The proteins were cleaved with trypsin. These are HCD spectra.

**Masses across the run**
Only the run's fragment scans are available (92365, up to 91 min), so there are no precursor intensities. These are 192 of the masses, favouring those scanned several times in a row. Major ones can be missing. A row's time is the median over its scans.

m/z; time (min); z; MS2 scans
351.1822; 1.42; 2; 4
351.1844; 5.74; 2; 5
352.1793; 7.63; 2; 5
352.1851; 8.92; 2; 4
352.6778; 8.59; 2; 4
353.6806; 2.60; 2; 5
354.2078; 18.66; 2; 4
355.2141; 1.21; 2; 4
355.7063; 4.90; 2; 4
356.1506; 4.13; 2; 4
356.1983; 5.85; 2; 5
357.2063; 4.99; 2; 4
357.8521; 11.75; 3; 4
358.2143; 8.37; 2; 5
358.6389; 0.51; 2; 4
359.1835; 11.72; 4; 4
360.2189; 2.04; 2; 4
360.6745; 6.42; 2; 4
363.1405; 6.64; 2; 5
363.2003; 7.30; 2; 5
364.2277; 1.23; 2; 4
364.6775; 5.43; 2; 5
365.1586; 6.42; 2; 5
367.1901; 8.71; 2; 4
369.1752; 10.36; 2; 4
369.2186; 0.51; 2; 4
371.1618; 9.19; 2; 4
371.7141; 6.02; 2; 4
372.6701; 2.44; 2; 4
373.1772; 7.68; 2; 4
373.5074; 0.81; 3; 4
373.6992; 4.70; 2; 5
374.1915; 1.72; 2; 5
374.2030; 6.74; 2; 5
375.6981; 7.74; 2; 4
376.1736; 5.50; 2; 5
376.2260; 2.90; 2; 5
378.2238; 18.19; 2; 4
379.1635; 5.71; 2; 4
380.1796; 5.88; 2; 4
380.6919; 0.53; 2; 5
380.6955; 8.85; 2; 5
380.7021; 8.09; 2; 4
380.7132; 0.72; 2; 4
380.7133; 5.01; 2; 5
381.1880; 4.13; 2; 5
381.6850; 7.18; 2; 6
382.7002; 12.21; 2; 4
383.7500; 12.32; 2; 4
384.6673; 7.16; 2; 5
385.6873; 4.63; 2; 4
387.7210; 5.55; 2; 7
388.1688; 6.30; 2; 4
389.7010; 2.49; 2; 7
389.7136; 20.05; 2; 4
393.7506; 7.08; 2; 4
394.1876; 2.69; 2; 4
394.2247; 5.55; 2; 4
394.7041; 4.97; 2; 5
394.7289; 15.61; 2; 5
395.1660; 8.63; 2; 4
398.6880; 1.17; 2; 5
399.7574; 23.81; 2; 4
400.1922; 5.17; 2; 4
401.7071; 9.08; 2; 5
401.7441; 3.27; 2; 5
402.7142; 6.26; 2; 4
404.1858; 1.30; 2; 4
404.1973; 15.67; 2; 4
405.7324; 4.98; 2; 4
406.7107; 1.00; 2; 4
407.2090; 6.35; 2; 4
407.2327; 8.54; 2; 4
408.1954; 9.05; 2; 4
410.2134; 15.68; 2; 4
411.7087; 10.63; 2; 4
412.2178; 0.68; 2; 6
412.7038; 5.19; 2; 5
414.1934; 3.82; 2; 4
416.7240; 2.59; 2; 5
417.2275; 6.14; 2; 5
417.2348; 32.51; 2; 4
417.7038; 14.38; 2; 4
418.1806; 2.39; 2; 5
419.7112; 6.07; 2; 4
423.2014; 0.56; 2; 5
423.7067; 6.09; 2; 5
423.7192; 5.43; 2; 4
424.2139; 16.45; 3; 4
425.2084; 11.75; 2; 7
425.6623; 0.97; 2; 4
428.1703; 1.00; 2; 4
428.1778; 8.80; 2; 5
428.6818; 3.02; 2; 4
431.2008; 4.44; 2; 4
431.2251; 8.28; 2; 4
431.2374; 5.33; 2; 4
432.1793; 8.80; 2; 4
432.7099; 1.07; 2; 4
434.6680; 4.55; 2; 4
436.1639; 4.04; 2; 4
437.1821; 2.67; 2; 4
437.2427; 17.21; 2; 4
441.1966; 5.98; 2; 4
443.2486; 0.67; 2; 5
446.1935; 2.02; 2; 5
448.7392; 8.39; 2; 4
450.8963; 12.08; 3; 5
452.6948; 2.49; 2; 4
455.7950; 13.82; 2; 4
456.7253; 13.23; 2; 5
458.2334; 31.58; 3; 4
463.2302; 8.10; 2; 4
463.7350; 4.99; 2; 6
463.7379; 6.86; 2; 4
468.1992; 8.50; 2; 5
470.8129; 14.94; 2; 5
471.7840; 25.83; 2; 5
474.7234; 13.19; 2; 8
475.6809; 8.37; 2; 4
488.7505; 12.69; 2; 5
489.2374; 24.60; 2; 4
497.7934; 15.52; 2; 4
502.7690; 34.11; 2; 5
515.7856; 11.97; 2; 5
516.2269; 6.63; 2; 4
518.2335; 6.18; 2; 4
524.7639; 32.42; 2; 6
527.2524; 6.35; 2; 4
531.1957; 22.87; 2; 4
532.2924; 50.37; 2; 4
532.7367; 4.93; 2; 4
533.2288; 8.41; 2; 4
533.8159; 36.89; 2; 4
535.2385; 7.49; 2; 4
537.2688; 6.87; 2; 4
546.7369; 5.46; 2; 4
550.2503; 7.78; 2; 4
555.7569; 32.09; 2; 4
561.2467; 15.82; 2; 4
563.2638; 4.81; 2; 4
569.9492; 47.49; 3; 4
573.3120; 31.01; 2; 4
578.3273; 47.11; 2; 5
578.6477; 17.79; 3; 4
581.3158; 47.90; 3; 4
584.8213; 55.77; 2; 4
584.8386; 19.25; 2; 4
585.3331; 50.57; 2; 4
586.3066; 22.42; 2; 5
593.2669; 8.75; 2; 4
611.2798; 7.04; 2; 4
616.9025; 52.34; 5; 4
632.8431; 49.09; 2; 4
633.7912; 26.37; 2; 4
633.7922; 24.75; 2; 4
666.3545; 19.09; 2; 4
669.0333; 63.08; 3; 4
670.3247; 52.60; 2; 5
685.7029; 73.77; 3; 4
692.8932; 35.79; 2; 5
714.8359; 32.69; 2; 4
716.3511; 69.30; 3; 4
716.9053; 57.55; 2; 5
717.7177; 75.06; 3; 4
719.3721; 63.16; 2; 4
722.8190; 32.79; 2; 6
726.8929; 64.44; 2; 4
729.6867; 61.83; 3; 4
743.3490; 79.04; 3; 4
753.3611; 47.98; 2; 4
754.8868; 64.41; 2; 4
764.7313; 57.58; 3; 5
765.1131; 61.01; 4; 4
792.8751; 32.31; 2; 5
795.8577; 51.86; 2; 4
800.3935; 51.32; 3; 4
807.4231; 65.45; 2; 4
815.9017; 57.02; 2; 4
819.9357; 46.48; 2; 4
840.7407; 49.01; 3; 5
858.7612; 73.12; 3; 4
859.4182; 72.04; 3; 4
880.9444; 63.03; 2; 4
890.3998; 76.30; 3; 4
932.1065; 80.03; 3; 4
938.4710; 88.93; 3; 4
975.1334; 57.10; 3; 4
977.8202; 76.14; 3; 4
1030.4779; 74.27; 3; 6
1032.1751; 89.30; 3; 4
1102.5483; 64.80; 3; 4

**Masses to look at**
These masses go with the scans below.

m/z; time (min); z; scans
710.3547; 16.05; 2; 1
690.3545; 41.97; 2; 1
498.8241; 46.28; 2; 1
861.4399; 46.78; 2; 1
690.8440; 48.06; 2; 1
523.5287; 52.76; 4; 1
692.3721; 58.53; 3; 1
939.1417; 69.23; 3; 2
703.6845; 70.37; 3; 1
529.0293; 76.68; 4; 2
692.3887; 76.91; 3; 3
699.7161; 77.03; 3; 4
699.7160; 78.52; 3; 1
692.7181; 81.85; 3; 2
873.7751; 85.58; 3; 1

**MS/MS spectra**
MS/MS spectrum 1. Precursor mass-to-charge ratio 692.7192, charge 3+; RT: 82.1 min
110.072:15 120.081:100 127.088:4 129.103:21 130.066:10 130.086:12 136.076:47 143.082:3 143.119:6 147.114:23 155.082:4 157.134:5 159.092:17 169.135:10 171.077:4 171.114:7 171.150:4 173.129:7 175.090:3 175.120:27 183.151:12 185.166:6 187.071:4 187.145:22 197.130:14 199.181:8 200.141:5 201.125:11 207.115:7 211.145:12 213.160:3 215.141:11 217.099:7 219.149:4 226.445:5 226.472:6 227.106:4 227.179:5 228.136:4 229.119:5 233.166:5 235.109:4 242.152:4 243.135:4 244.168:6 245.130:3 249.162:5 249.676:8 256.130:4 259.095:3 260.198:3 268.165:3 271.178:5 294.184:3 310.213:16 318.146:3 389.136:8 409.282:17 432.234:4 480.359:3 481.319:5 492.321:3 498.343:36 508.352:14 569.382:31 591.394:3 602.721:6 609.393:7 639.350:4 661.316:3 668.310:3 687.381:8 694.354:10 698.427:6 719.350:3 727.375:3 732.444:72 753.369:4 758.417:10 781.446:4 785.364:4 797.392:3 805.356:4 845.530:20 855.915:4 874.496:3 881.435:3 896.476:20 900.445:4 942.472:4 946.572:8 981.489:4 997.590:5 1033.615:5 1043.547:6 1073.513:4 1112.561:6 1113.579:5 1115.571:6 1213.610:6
Proposed peptide: VPIVVTGN(+0.98)DFSTLYAPLIR [probable]
Annotation: 120.081 immonium F; 732.444 y6; 136.076 immonium Y; 498.343 y4; 569.382 y5; 175.120 y1; 187.145 int. TL-28; 896.476 b9; 845.530 y7; 409.282 b4; 310.213 b3; 508.352 b5; 197.130 b2; 183.151 int. PI-28; 211.145 int. PI; 201.125 int. VT; 215.141 int. TL; 169.135 a2; 946.572 y8; 199.181 int. LI-28; 389.136 int. TGN(+0.98)D; 249.676 y4(2+); 207.115 int. FS-28; 609.393 b6; 217.099 int. FS-18; 173.129 int. VT-28; 1213.610 b12-18; 185.166 int. IV-28; 1043.547 b10; 1112.561 b11-18; 1033.615 y9; 481.319 y4-17; 227.179 int. LI; 271.178 y2-17; 235.109 int. FS; 639.350 y11-18(2+); 781.446 b8; 591.394 b6-18; 480.359 a5; 213.160 int. IV

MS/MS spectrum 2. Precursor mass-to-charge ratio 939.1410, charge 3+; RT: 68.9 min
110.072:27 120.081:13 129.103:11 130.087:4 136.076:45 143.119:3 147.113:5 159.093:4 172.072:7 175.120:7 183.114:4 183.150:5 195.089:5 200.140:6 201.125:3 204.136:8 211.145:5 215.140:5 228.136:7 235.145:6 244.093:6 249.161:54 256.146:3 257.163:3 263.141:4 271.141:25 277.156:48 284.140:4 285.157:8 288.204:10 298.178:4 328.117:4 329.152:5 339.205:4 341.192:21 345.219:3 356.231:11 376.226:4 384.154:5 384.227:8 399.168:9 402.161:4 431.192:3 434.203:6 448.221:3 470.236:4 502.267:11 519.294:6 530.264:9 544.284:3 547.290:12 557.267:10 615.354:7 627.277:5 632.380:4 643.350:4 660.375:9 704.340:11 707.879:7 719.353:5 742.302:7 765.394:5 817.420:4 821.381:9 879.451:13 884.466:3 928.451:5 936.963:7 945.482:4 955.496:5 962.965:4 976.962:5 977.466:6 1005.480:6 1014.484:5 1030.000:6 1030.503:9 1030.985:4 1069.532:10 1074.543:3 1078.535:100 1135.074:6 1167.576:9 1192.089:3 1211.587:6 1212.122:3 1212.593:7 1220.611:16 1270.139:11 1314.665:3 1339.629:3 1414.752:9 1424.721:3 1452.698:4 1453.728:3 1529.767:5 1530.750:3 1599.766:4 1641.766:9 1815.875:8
Proposed peptide: unassigned

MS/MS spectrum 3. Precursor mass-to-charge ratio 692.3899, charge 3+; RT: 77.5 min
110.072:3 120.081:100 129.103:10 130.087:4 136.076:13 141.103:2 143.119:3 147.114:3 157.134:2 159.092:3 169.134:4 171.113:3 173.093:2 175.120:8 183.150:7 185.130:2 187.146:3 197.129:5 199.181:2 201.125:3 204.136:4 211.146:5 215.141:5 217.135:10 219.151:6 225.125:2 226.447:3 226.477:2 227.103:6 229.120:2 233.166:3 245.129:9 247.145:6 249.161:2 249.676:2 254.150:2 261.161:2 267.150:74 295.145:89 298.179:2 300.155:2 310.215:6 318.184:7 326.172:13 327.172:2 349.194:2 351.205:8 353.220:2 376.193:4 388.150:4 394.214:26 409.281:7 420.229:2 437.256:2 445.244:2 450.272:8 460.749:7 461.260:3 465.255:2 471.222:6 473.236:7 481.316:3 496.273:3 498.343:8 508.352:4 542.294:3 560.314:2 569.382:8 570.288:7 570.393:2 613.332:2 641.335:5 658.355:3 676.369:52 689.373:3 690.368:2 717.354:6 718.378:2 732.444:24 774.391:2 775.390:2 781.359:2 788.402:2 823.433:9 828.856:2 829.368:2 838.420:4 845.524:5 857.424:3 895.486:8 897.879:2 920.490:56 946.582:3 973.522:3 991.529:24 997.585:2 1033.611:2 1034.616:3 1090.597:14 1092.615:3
Compared with scan 1, the neutral mass is about 0.99 Da lighter. Shared peaks include that scan's y1, y4, y4(2+), y5, y6, y7, y8 and y9. Moved by the same mass: scan 1's b9 to 895.486.
Proposed peptide: VPIVVTGNDFSTLYAPLIR [confident]
Annotation: 120.081 immonium F; 732.444 y6; 136.076 immonium Y; 498.343 y4; 569.382 y5; 895.486 b9; 175.120 y1; 409.281 b4; 310.215 b3; 197.129 b2; 845.524 y7; 169.134 a2; 388.150 int. TGND; 508.352 b5; 946.582 y8; 481.316 y4-17; 445.244 int. LYAP; 1033.611 y9; 249.676 y4(2+)

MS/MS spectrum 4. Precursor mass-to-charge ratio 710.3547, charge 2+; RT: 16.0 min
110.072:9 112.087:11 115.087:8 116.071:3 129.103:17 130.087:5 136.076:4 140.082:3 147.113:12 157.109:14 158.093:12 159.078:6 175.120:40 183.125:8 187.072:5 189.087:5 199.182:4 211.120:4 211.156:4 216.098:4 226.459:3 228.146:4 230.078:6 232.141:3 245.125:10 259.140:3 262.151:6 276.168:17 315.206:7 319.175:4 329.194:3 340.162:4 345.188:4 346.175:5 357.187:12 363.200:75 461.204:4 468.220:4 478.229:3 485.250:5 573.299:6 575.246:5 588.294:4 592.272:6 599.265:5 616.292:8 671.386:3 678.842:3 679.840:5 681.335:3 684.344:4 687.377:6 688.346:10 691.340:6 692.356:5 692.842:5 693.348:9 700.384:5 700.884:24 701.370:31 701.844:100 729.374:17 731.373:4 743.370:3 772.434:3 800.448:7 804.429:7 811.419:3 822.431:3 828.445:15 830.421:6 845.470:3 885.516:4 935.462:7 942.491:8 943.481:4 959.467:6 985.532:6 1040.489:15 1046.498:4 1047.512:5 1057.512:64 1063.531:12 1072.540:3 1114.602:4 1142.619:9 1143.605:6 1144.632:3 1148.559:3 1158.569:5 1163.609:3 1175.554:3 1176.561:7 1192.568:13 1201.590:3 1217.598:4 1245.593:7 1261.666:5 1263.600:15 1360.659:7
Proposed peptide: RAEQMLVNDTSR [confident]
Annotation: 701.844 p-17(2+); 363.200 y3; 1057.512 b9; 175.120 y1; 729.374 b6; 828.445 b7; 1263.600 y11; 1040.489 b9-17; 157.109 y1-18; 1192.568 y10; 357.187 b3; 1063.531 y9; 158.093 y1-17; 112.087 immonium R-17; 245.125 y2-17; 942.491 b8; 616.292 b5; 1245.593 b11; 935.462 y8; 804.429 y7; 800.448 a7; 262.151 y2; 691.340 y6; 592.272 y5; 230.078 int. ND; 1158.569 b10; 575.246 y5-17; 189.087 int. TS; 485.250 b4; 599.265 b5-17; 346.175 y6(2+); 211.120 b2-17; 588.294 a5; 1046.498 y9-17; 345.188 y3-18; 1217.598 a11; 340.162 b3-17; 461.204 y4-17; 468.220 b4-17; 228.146 b2; 478.229 y4; 811.419 b7-17; 1175.554 y10-17; 329.194 a3

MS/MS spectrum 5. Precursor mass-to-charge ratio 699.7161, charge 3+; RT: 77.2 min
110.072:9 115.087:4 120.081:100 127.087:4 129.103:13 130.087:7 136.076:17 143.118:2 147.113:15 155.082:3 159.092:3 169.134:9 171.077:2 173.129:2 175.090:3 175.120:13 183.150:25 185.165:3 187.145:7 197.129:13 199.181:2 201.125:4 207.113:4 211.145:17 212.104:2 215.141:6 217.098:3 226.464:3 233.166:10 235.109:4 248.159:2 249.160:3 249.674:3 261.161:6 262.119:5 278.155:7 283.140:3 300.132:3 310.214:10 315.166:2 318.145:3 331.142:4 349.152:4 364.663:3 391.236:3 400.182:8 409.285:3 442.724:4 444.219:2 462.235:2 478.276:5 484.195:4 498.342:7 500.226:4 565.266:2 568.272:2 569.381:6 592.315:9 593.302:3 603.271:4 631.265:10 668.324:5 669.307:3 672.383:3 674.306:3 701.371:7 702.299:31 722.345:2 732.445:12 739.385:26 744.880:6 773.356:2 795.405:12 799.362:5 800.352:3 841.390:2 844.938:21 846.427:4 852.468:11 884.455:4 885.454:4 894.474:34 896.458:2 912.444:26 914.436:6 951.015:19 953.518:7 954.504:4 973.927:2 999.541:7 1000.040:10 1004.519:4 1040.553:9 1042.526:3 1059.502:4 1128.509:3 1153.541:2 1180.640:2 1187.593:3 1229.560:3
Against scan 3, this peptide measures about 21.98 Da heavier. Recurring here: that scan's b2, b3, b4, y1, y4, y4(2+), y5 and y6.
Proposed peptide: VPIVVTGNDFSTLYAPLIR + a sodium ion in place of a proton (+21.982 Da) (site open) [probable]
Annotation: 120.081 immonium F; 894.474 y16(2+); 844.938 y15(2+); 951.015 y17(2+); 136.076 immonium Y; 175.120 y1; 197.129 b2; 795.405 y14(2+); 732.445 y6; 310.214 b3; 1000.040 y18(2+) 13C; 169.134 a2; 999.541 y18(2+); 498.342 y4; 569.381 y5; 744.880 y13(2+); 409.285 b4; 249.674 y4(2+)

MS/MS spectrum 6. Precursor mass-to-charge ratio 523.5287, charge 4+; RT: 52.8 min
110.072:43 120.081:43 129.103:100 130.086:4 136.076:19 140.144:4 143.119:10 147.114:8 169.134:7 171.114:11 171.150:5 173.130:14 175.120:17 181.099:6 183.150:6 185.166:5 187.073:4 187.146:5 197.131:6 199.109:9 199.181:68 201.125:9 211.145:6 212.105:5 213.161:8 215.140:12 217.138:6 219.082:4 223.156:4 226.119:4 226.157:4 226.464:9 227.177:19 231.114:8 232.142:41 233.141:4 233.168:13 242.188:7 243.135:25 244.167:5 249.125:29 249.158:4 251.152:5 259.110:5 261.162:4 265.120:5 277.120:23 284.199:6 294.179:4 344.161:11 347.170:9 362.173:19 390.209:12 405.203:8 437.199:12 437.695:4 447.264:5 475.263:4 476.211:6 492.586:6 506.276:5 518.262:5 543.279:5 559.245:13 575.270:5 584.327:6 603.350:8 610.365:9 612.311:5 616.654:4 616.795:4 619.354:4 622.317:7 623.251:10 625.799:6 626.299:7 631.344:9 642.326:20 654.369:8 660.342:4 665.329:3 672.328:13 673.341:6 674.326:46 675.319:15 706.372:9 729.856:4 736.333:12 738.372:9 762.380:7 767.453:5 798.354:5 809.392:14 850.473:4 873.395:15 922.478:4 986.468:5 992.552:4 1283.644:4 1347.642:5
Proposed peptide: LLEFIKPTYIHIM(+15.99)EDGR [confident]
Annotation: 199.181 a2; 674.326 y11(2+); 120.081 immonium F; 110.072 immonium H; 232.142 y2; 642.326 y11-64(2+); 227.177 b2; 362.173 int. PTY; 136.076 immonium Y; 175.120 y1; 873.395 y7; 809.392 y7-64; 736.333 y6; 437.199 y7(2+); 344.161 int. PTY-18; 623.251 y5; 738.372 y12(2+); 347.170 y3; 706.372 y12-64(2+); 405.203 y7-64(2+); 622.317 y15(3+); 626.299 y10(2+) 13C; 476.211 y4; 625.799 y10(2+); 492.586 y12(3+); 575.270 y9(2+); 986.468 y8; 543.279 y9-64(2+); 1347.642 y11; 616.795 y10-18(2+); 922.478 y8-64; 1283.644 y11-64; 729.856 y12-17(2+)

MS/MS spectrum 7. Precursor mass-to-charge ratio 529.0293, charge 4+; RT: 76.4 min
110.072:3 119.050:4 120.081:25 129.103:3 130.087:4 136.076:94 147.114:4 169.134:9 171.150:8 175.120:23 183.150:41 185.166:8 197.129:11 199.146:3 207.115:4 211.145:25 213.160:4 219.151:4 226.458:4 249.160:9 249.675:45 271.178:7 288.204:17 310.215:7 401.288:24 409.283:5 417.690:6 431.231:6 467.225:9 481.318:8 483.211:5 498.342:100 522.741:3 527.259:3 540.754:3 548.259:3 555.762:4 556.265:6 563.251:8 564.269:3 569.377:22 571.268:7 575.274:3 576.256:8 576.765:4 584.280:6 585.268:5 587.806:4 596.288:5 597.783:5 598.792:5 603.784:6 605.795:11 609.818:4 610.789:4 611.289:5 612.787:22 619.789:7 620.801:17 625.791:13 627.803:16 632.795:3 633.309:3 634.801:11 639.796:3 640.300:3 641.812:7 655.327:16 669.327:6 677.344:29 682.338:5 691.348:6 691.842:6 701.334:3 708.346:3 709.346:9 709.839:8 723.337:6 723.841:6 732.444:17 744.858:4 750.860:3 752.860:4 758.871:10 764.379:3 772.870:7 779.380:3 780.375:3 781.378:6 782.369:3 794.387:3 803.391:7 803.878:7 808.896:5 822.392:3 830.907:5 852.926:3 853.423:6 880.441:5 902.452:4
Against scan 3, this peptide measures about 37.94 Da heavier. Recurring here: that scan's b2, b3, b4, y1, y4, y4(2+), y5 and y6.
Proposed peptide: VPIVVTGNDFSTLYAPLIR with a calcium ion in place of two protons (+37.947 Da) (unlocalised) [probable]
Annotation: 498.342 y4; 136.076 immonium Y; 249.675 y4(2+); 183.150 int. PI-28; 120.081 immonium F; 211.145 int. PI; 401.288 y3; 175.120 y1; 569.377 y5; 732.444 y6; 288.204 y2; 197.129 b2; 169.134 a2; 185.166 int. IV-28; 481.318 y4-17; 171.150 int. VV-28; 803.391 y14(2+); 271.178 y2-17; 310.215 b3; 409.283 b4; 902.452 y16(2+); 752.860 y13(2+); 213.160 int. IV; 794.387 y14-18(2+); 852.926 y15(2+); 199.146 int. VV

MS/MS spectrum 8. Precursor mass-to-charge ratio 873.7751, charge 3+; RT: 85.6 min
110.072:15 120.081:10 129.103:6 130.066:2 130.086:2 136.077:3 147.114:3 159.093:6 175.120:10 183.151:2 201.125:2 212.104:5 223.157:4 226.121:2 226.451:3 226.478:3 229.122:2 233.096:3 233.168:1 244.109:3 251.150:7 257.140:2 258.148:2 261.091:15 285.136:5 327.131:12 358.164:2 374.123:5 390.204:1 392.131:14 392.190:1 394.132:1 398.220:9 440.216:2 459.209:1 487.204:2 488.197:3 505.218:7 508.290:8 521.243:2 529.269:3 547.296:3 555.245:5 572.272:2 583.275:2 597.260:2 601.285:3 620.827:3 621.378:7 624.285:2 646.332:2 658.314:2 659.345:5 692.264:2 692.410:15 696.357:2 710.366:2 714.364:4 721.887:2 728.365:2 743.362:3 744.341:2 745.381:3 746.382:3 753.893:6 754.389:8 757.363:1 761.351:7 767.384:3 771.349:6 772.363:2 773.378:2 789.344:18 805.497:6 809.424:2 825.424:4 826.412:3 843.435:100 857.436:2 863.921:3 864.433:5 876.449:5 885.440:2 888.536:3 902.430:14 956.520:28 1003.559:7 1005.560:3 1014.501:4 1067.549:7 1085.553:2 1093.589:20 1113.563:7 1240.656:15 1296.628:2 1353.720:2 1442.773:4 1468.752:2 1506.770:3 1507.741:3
Proposed peptide: DKEDILGWGVPNDIDM(+15.99)IALSFVR [confident]
Annotation: 692.410 y6; 120.081 immonium F; 175.120 y1; 508.290 y4; 754.389 y13(2+) 13C; 621.378 y5; 1003.559 y9-64; 1113.563 b10; 1067.549 y9; 805.497 y7; 159.093 immonium W; 753.893 y13(2+); 1442.773 y13-64; 714.364 b6; 1014.501 b9; 601.285 b5; 888.536 y8-64; 488.197 b4; 1506.770 y13; 745.381 y13-17(2+); 696.357 b6-18; 721.887 y13-64(2+); 583.275 b5-18; 226.121 b2-18

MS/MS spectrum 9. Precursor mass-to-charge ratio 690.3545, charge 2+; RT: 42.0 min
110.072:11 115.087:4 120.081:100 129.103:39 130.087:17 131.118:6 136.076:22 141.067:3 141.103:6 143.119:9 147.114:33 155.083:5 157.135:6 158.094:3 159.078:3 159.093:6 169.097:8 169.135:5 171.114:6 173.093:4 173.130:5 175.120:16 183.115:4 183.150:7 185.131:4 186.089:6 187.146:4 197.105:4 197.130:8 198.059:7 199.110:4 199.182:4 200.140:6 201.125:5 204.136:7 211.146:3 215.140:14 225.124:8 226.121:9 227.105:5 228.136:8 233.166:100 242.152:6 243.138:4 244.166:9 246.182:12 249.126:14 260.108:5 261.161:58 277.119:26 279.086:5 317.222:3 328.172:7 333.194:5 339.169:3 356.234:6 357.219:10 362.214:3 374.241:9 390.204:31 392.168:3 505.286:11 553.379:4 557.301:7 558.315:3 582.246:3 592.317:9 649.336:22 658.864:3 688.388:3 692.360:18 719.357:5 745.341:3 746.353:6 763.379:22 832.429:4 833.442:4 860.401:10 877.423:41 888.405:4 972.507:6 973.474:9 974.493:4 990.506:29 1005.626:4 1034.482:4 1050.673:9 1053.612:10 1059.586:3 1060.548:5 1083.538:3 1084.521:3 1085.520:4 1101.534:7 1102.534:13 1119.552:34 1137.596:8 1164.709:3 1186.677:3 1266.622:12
Proposed peptide: IFELNNGSMQVK [confident]
Annotation: 120.081 immonium F; 233.166 a2; 261.161 b2; 877.423 y8; 129.103 y1-18; 1119.552 y10; 147.114 y1; 390.204 b3; 990.506 y9; 277.119 int. FE; 649.336 y6; 763.379 y7; 130.087 y1-17; 249.126 int. FE-28; 1102.534 y10-17; 246.182 y2; 1266.622 y11; 505.286 y4; 860.401 y8-17; 592.317 y5; 973.474 y9-17; 374.241 y3; 228.136 int. LN; 1101.534 y10-18; 746.353 y7-17; 200.140 int. LN-28; 356.234 y3-18; 260.108 int. MQ

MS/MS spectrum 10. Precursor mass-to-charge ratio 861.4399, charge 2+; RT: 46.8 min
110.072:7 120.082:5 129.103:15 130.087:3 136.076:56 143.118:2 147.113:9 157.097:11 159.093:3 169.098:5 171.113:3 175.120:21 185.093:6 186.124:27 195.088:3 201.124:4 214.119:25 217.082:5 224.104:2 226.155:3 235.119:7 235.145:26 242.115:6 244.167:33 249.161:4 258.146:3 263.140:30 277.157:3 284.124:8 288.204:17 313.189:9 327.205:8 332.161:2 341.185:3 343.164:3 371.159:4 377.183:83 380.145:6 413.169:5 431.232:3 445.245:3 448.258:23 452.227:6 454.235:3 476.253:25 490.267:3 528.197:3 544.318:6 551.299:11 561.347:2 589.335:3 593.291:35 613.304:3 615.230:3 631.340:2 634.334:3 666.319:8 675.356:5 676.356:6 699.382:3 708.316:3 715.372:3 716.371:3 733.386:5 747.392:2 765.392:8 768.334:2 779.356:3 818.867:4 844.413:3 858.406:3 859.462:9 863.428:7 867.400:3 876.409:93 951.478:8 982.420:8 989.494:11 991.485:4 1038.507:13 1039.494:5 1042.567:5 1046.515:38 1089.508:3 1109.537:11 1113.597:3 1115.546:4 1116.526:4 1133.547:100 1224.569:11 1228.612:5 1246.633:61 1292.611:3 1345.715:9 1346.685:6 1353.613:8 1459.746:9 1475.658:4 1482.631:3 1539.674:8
Proposed peptide: YVNVISGLPADTSTER [confident]
Annotation: 1133.547 y11; 876.409 y8; 377.183 b3; 1246.633 y12; 136.076 immonium Y; 1046.515 y10; 593.291 y5; 263.140 b2; 186.124 int. VN-28; 235.145 a2; 476.253 b4; 214.119 int. VN; 448.258 a4; 175.120 y1; 989.494 y9; 313.189 int. VNV; 1459.746 y14; 327.205 int. NVI; 284.124 int. PAD; 217.082 int. DT; 1228.612 y12-18; 733.386 b7; 169.098 int. PA; 1115.546 y11-18; 201.124 int. IS; 1116.526 y11-17; 589.335 b5; 858.406 y8-18; 708.316 y6; 258.146 int. ISG; 716.371 b7-17; 779.356 y7; 171.113 int. GL; 143.118 int. GL-28

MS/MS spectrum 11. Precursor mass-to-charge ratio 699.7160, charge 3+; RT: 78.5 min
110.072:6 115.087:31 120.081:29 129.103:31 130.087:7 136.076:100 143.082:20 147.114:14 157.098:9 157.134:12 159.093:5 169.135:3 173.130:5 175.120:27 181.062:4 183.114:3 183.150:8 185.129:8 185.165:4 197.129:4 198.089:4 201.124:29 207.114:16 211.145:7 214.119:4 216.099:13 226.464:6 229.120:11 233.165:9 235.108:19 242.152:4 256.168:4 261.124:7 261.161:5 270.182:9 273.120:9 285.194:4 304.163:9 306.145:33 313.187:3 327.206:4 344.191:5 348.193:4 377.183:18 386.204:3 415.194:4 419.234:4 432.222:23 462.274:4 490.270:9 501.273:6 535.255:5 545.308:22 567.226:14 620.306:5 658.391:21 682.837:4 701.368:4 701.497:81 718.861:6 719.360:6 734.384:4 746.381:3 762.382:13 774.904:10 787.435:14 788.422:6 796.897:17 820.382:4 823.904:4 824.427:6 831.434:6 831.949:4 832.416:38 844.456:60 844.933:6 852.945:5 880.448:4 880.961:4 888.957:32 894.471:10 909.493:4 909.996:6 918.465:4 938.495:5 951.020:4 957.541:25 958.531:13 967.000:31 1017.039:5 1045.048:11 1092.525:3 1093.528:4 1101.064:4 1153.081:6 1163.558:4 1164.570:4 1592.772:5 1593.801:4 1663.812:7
Proposed peptide: not identified

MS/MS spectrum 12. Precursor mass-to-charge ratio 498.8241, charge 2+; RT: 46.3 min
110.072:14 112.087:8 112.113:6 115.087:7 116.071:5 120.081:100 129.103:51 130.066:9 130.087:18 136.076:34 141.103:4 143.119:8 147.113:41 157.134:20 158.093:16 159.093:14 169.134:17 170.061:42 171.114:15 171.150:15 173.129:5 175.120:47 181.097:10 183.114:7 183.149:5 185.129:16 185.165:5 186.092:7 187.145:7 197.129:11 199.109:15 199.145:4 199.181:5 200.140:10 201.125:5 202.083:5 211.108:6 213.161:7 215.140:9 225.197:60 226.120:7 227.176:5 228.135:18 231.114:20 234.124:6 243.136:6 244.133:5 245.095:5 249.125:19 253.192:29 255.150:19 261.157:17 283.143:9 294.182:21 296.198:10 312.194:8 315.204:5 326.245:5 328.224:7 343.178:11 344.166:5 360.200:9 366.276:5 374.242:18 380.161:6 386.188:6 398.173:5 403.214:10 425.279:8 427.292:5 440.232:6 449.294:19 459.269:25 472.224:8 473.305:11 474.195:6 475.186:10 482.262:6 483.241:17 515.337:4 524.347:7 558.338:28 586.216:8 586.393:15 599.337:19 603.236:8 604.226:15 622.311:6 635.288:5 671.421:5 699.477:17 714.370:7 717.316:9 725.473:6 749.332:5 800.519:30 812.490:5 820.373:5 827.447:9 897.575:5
Proposed peptide: VPTLLVLNK [confident]
Annotation: 129.103 y1-18; 147.113 y1; 800.519 y7; 449.294 y8(2+); 374.242 y3; 130.087 y1-17; 261.157 y2; 699.477 y6; 169.134 a2; 586.393 y5; 197.129 b2; 473.305 y4; 524.347 b5; 897.575 y8; 244.133 y2-17

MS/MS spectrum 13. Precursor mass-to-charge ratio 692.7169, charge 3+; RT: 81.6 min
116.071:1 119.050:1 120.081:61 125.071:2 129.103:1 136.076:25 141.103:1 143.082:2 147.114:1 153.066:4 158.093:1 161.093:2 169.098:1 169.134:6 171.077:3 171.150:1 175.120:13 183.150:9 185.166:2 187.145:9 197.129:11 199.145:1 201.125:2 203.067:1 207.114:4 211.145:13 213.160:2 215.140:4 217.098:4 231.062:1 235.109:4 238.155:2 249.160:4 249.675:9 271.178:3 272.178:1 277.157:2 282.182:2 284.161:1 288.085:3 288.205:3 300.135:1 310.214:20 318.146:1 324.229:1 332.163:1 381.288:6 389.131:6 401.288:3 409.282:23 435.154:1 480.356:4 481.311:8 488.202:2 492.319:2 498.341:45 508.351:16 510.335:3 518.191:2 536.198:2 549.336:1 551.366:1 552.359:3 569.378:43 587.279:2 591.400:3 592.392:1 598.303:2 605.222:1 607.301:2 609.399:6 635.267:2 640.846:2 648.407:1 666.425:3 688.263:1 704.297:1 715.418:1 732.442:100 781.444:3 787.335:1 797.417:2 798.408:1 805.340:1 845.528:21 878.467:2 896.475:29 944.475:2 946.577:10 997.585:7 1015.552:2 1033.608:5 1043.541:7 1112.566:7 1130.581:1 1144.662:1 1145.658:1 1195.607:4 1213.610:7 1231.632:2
Same precursor as scan 1. Shared peaks include scan 1's y1, y4, y4(2+), y5, y6, y7, y8 and y9.
Proposed peptide: VPIVVTGN(+0.98)DFSTLYAPLIR [confident]
Annotation: 732.442 y6; 120.081 immonium F; 498.341 y4; 569.378 y5; 896.475 b9; 136.076 immonium Y; 409.282 b4; 845.528 y7; 310.214 b3; 508.351 b5; 175.120 y1; 211.145 int. PI; 197.129 b2; 946.577 y8; 249.675 y4(2+); 187.145 int. TL-28; 183.150 int. PI-28; 481.311 y4-17; 1213.610 b12-18; 1043.541 b10; 1112.566 b11-18; 169.134 a2; 381.288 a4; 389.131 int. TGN(+0.98)D; 609.399 b6; 1033.608 y9; 217.098 int. FS-18; 480.356 a5; 207.114 int. FS-28; 249.160 int. LY-28; 235.109 int. FS; 215.140 int. TL; 271.178 y2-17; 666.425 b7; 288.085 int. GN(+0.98)D; 401.288 y3; 288.205 y2; 781.444 b8; 277.157 int. LY; 1231.632 b12; 201.125 int. VT; 282.182 int. APL; 878.467 b9-18; 213.160 int. IV; 1015.552 a10; 185.166 int. IV-28; 324.229 int. PLI; 715.418 y6-17; 648.407 b7-18; 199.145 int. VV; 231.062 int. N(+0.98)D; 169.098 int. AP; 141.103 int. AP-28; 435.154 int. GN(+0.98)DF; 1130.581 b11; 158.093 y1-17; 203.067 int. N(+0.98)D-28; 171.150 int. VV-28; 332.163 int. YAP

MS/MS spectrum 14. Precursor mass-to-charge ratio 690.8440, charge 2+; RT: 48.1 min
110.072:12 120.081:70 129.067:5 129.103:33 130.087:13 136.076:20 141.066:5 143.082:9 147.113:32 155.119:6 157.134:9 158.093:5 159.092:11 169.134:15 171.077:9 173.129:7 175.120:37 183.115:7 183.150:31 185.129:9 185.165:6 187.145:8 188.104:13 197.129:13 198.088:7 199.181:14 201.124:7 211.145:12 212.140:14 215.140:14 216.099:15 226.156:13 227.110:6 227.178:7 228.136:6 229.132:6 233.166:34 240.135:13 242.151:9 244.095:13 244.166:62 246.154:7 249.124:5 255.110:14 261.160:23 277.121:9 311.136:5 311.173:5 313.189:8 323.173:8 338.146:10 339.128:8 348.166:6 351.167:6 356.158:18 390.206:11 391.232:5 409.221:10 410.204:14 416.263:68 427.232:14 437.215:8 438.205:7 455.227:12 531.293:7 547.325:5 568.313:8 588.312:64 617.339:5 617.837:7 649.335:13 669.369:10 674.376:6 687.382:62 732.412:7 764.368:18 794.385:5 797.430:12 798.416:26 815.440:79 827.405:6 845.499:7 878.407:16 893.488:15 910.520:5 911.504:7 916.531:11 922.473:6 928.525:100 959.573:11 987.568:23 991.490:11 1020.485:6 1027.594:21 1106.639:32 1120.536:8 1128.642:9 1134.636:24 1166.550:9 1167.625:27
Compared with scan 9, the neutral mass is about 0.98 Da heavier. The peaks in common include that scan's b2, b3, y1 and y6. Moved by the same mass: that scan's y7 to 764.368, y8 to 878.407, y9 to 991.490, y10 to 1120.536.
Proposed peptide: IFELNN(+0.98)GSMQVK [likely]
Annotation: 120.081 immonium F; 233.166 a2; 129.103 y1-18; 147.113 y1; 261.160 b2; 764.368 y7; 878.407 y8; 130.087 y1-17; 649.335 y6; 390.206 b3; 991.490 y9; 1120.536 y10; 617.339 b5

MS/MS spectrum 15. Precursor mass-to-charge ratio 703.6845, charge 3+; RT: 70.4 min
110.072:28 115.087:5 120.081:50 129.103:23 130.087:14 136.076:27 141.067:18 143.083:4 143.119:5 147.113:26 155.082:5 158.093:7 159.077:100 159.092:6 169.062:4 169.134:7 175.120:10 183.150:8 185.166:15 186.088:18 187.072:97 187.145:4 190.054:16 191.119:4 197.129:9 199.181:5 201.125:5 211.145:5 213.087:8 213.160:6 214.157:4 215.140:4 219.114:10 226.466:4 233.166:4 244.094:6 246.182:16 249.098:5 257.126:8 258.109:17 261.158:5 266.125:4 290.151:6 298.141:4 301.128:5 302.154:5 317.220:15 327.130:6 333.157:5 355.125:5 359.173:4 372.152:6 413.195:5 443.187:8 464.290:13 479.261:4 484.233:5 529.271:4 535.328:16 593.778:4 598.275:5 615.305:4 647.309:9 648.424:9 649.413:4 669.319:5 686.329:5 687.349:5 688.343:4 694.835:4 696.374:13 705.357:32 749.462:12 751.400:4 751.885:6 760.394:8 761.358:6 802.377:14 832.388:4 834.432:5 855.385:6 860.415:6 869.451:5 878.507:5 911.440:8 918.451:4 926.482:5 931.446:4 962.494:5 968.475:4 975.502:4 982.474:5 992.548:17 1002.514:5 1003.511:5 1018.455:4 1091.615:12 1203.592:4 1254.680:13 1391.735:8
Proposed peptide: DAANAFQHYVNETLAFAVK [confident]
Annotation: 159.077 a2; 187.072 b2; 120.081 immonium F; 110.072 immonium H; 136.076 immonium Y; 147.113 y1; 129.103 y1-18; 186.088 int. AN; 992.548 y9; 258.109 b3; 535.328 y5; 246.182 y2; 317.220 y3; 130.087 y1-17; 1254.680 y11; 464.290 y4; 696.374 y12(2+); 1091.615 y10; 749.462 y7; 219.114 int. AF; 197.129 int. TL-18; 443.187 b5; 1391.735 y12; 760.394 y13(2+); 257.126 int. AAN; 158.093 int. AN-28; 372.152 b4; 855.385 b8; 244.094 int. NE; 290.151 int. AFA; 751.885 y13-17(2+); 869.451 y15(2+); 878.507 y8; 301.128 int. HY; 926.482 y16(2+); 413.195 int. FQH; 115.087 int. AA-28; 484.233 int. AFQH; 355.125 b4-17; 333.157 int. NAF; 187.145 int. TL-28; 266.125 int. QH; 751.400 y13-18(2+); 191.119 int. AF-28; 215.140 int. TL; 143.083 int. AA; 169.062 b2-18; 1018.455 b9

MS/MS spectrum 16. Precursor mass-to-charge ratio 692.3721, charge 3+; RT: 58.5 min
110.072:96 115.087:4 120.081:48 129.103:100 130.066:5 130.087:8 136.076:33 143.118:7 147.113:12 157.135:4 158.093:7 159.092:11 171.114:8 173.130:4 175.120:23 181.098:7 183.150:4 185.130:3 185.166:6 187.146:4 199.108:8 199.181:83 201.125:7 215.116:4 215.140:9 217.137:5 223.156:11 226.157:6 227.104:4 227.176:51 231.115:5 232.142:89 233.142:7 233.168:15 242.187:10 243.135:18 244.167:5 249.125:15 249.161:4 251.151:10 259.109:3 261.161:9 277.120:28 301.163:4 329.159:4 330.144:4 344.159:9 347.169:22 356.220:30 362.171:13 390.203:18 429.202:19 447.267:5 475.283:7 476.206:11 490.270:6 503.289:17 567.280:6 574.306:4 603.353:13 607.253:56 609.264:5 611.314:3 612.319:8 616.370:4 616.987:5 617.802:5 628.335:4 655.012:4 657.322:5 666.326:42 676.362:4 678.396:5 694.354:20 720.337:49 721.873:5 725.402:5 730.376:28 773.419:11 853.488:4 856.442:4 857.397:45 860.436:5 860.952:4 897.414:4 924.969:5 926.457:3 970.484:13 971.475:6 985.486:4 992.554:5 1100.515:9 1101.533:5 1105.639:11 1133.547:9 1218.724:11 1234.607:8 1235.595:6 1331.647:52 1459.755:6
Relative to scan 6, the neutral mass is about 15.99 Da lighter. The peaks in common include that scan's b2, y1, y2, y3 and y4. Shifted by that mass, divided by the ion's charge: that scan's y5 to 607.253, y6 to 720.337, y7 to 857.397, y7(2+) to 429.202, y8 to 970.484.
Proposed peptide: LLEFIKPTYIHIMEDGR [confident]
Annotation: 110.072 immonium H; 232.142 y2; 199.181 a2; 607.253 y5; 1331.647 y11; 227.176 b2; 720.337 y6; 120.081 immonium F; 857.397 y7; 666.326 y11(2+); 136.076 immonium Y; 356.220 b3; 730.376 y12(2+); 277.120 int. EF; 175.120 y1; 347.169 y3; 429.202 y7(2+); 390.203 int. LEF; 243.135 int. LE; 503.289 b4; 233.168 int. FI-28; 249.125 int. EF-28; 362.171 int. PTY; 970.484 y8; 1218.724 b10; 1105.639 b9; 223.156 int. IH-28; 476.206 y4; 251.151 int. IH; 242.187 int. IK; 215.140 int. LE-28; 261.161 int. FI; 1133.547 y9; 344.159 int. PTY-18; 612.319 int. PTYIH; 171.114 int. PT-28; 199.108 int. PT; 1234.607 y10; 158.093 y1-17; 233.142 y2 13C; 181.098 int. PT-18; 490.270 int. KPTY; 226.157 int. KP; 1459.755 y12; 567.280 y9(2+); 924.969 y15(2+); 678.396 b11(2+); 725.402 int. PTYIHI; 617.802 y10(2+); 657.322 y11-18(2+); 616.987 y15(3+); 616.370 b5; 330.144 y3-17; 329.159 y3-18; 215.116 y2-17; 259.109 int. EF-18

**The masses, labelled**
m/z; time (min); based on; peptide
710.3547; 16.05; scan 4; RAEQMLVNDTSR
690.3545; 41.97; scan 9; IFELNNGSMQVK
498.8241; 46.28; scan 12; VPTLLVLNK
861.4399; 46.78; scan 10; YVNVISGLPADTSTER
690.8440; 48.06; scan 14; IFELNN(+0.98)GSMQVK (uncertain)
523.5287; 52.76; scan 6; LLEFIKPTYIHIM(+15.99)EDGR
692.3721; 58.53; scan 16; LLEFIKPTYIHIMEDGR
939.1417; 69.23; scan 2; unknown
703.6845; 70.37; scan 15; DAANAFQHYVNETLAFAVK
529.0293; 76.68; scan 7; VPIVVTGNDFSTLYAPLIR with a calcium ion in place of two protons (+37.947 Da) (unlocalised)
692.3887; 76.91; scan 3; VPIVVTGNDFSTLYAPLIR
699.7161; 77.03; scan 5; VPIVVTGNDFSTLYAPLIR and a sodium ion in place of a proton (+21.982 Da), position not fixed by the fragments
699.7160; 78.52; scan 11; unknown
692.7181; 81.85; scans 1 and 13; VPIVVTGN(+0.98)DFSTLYAPLIR
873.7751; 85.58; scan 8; DKEDILGWGVPNDIDM(+15.99)IALSFVR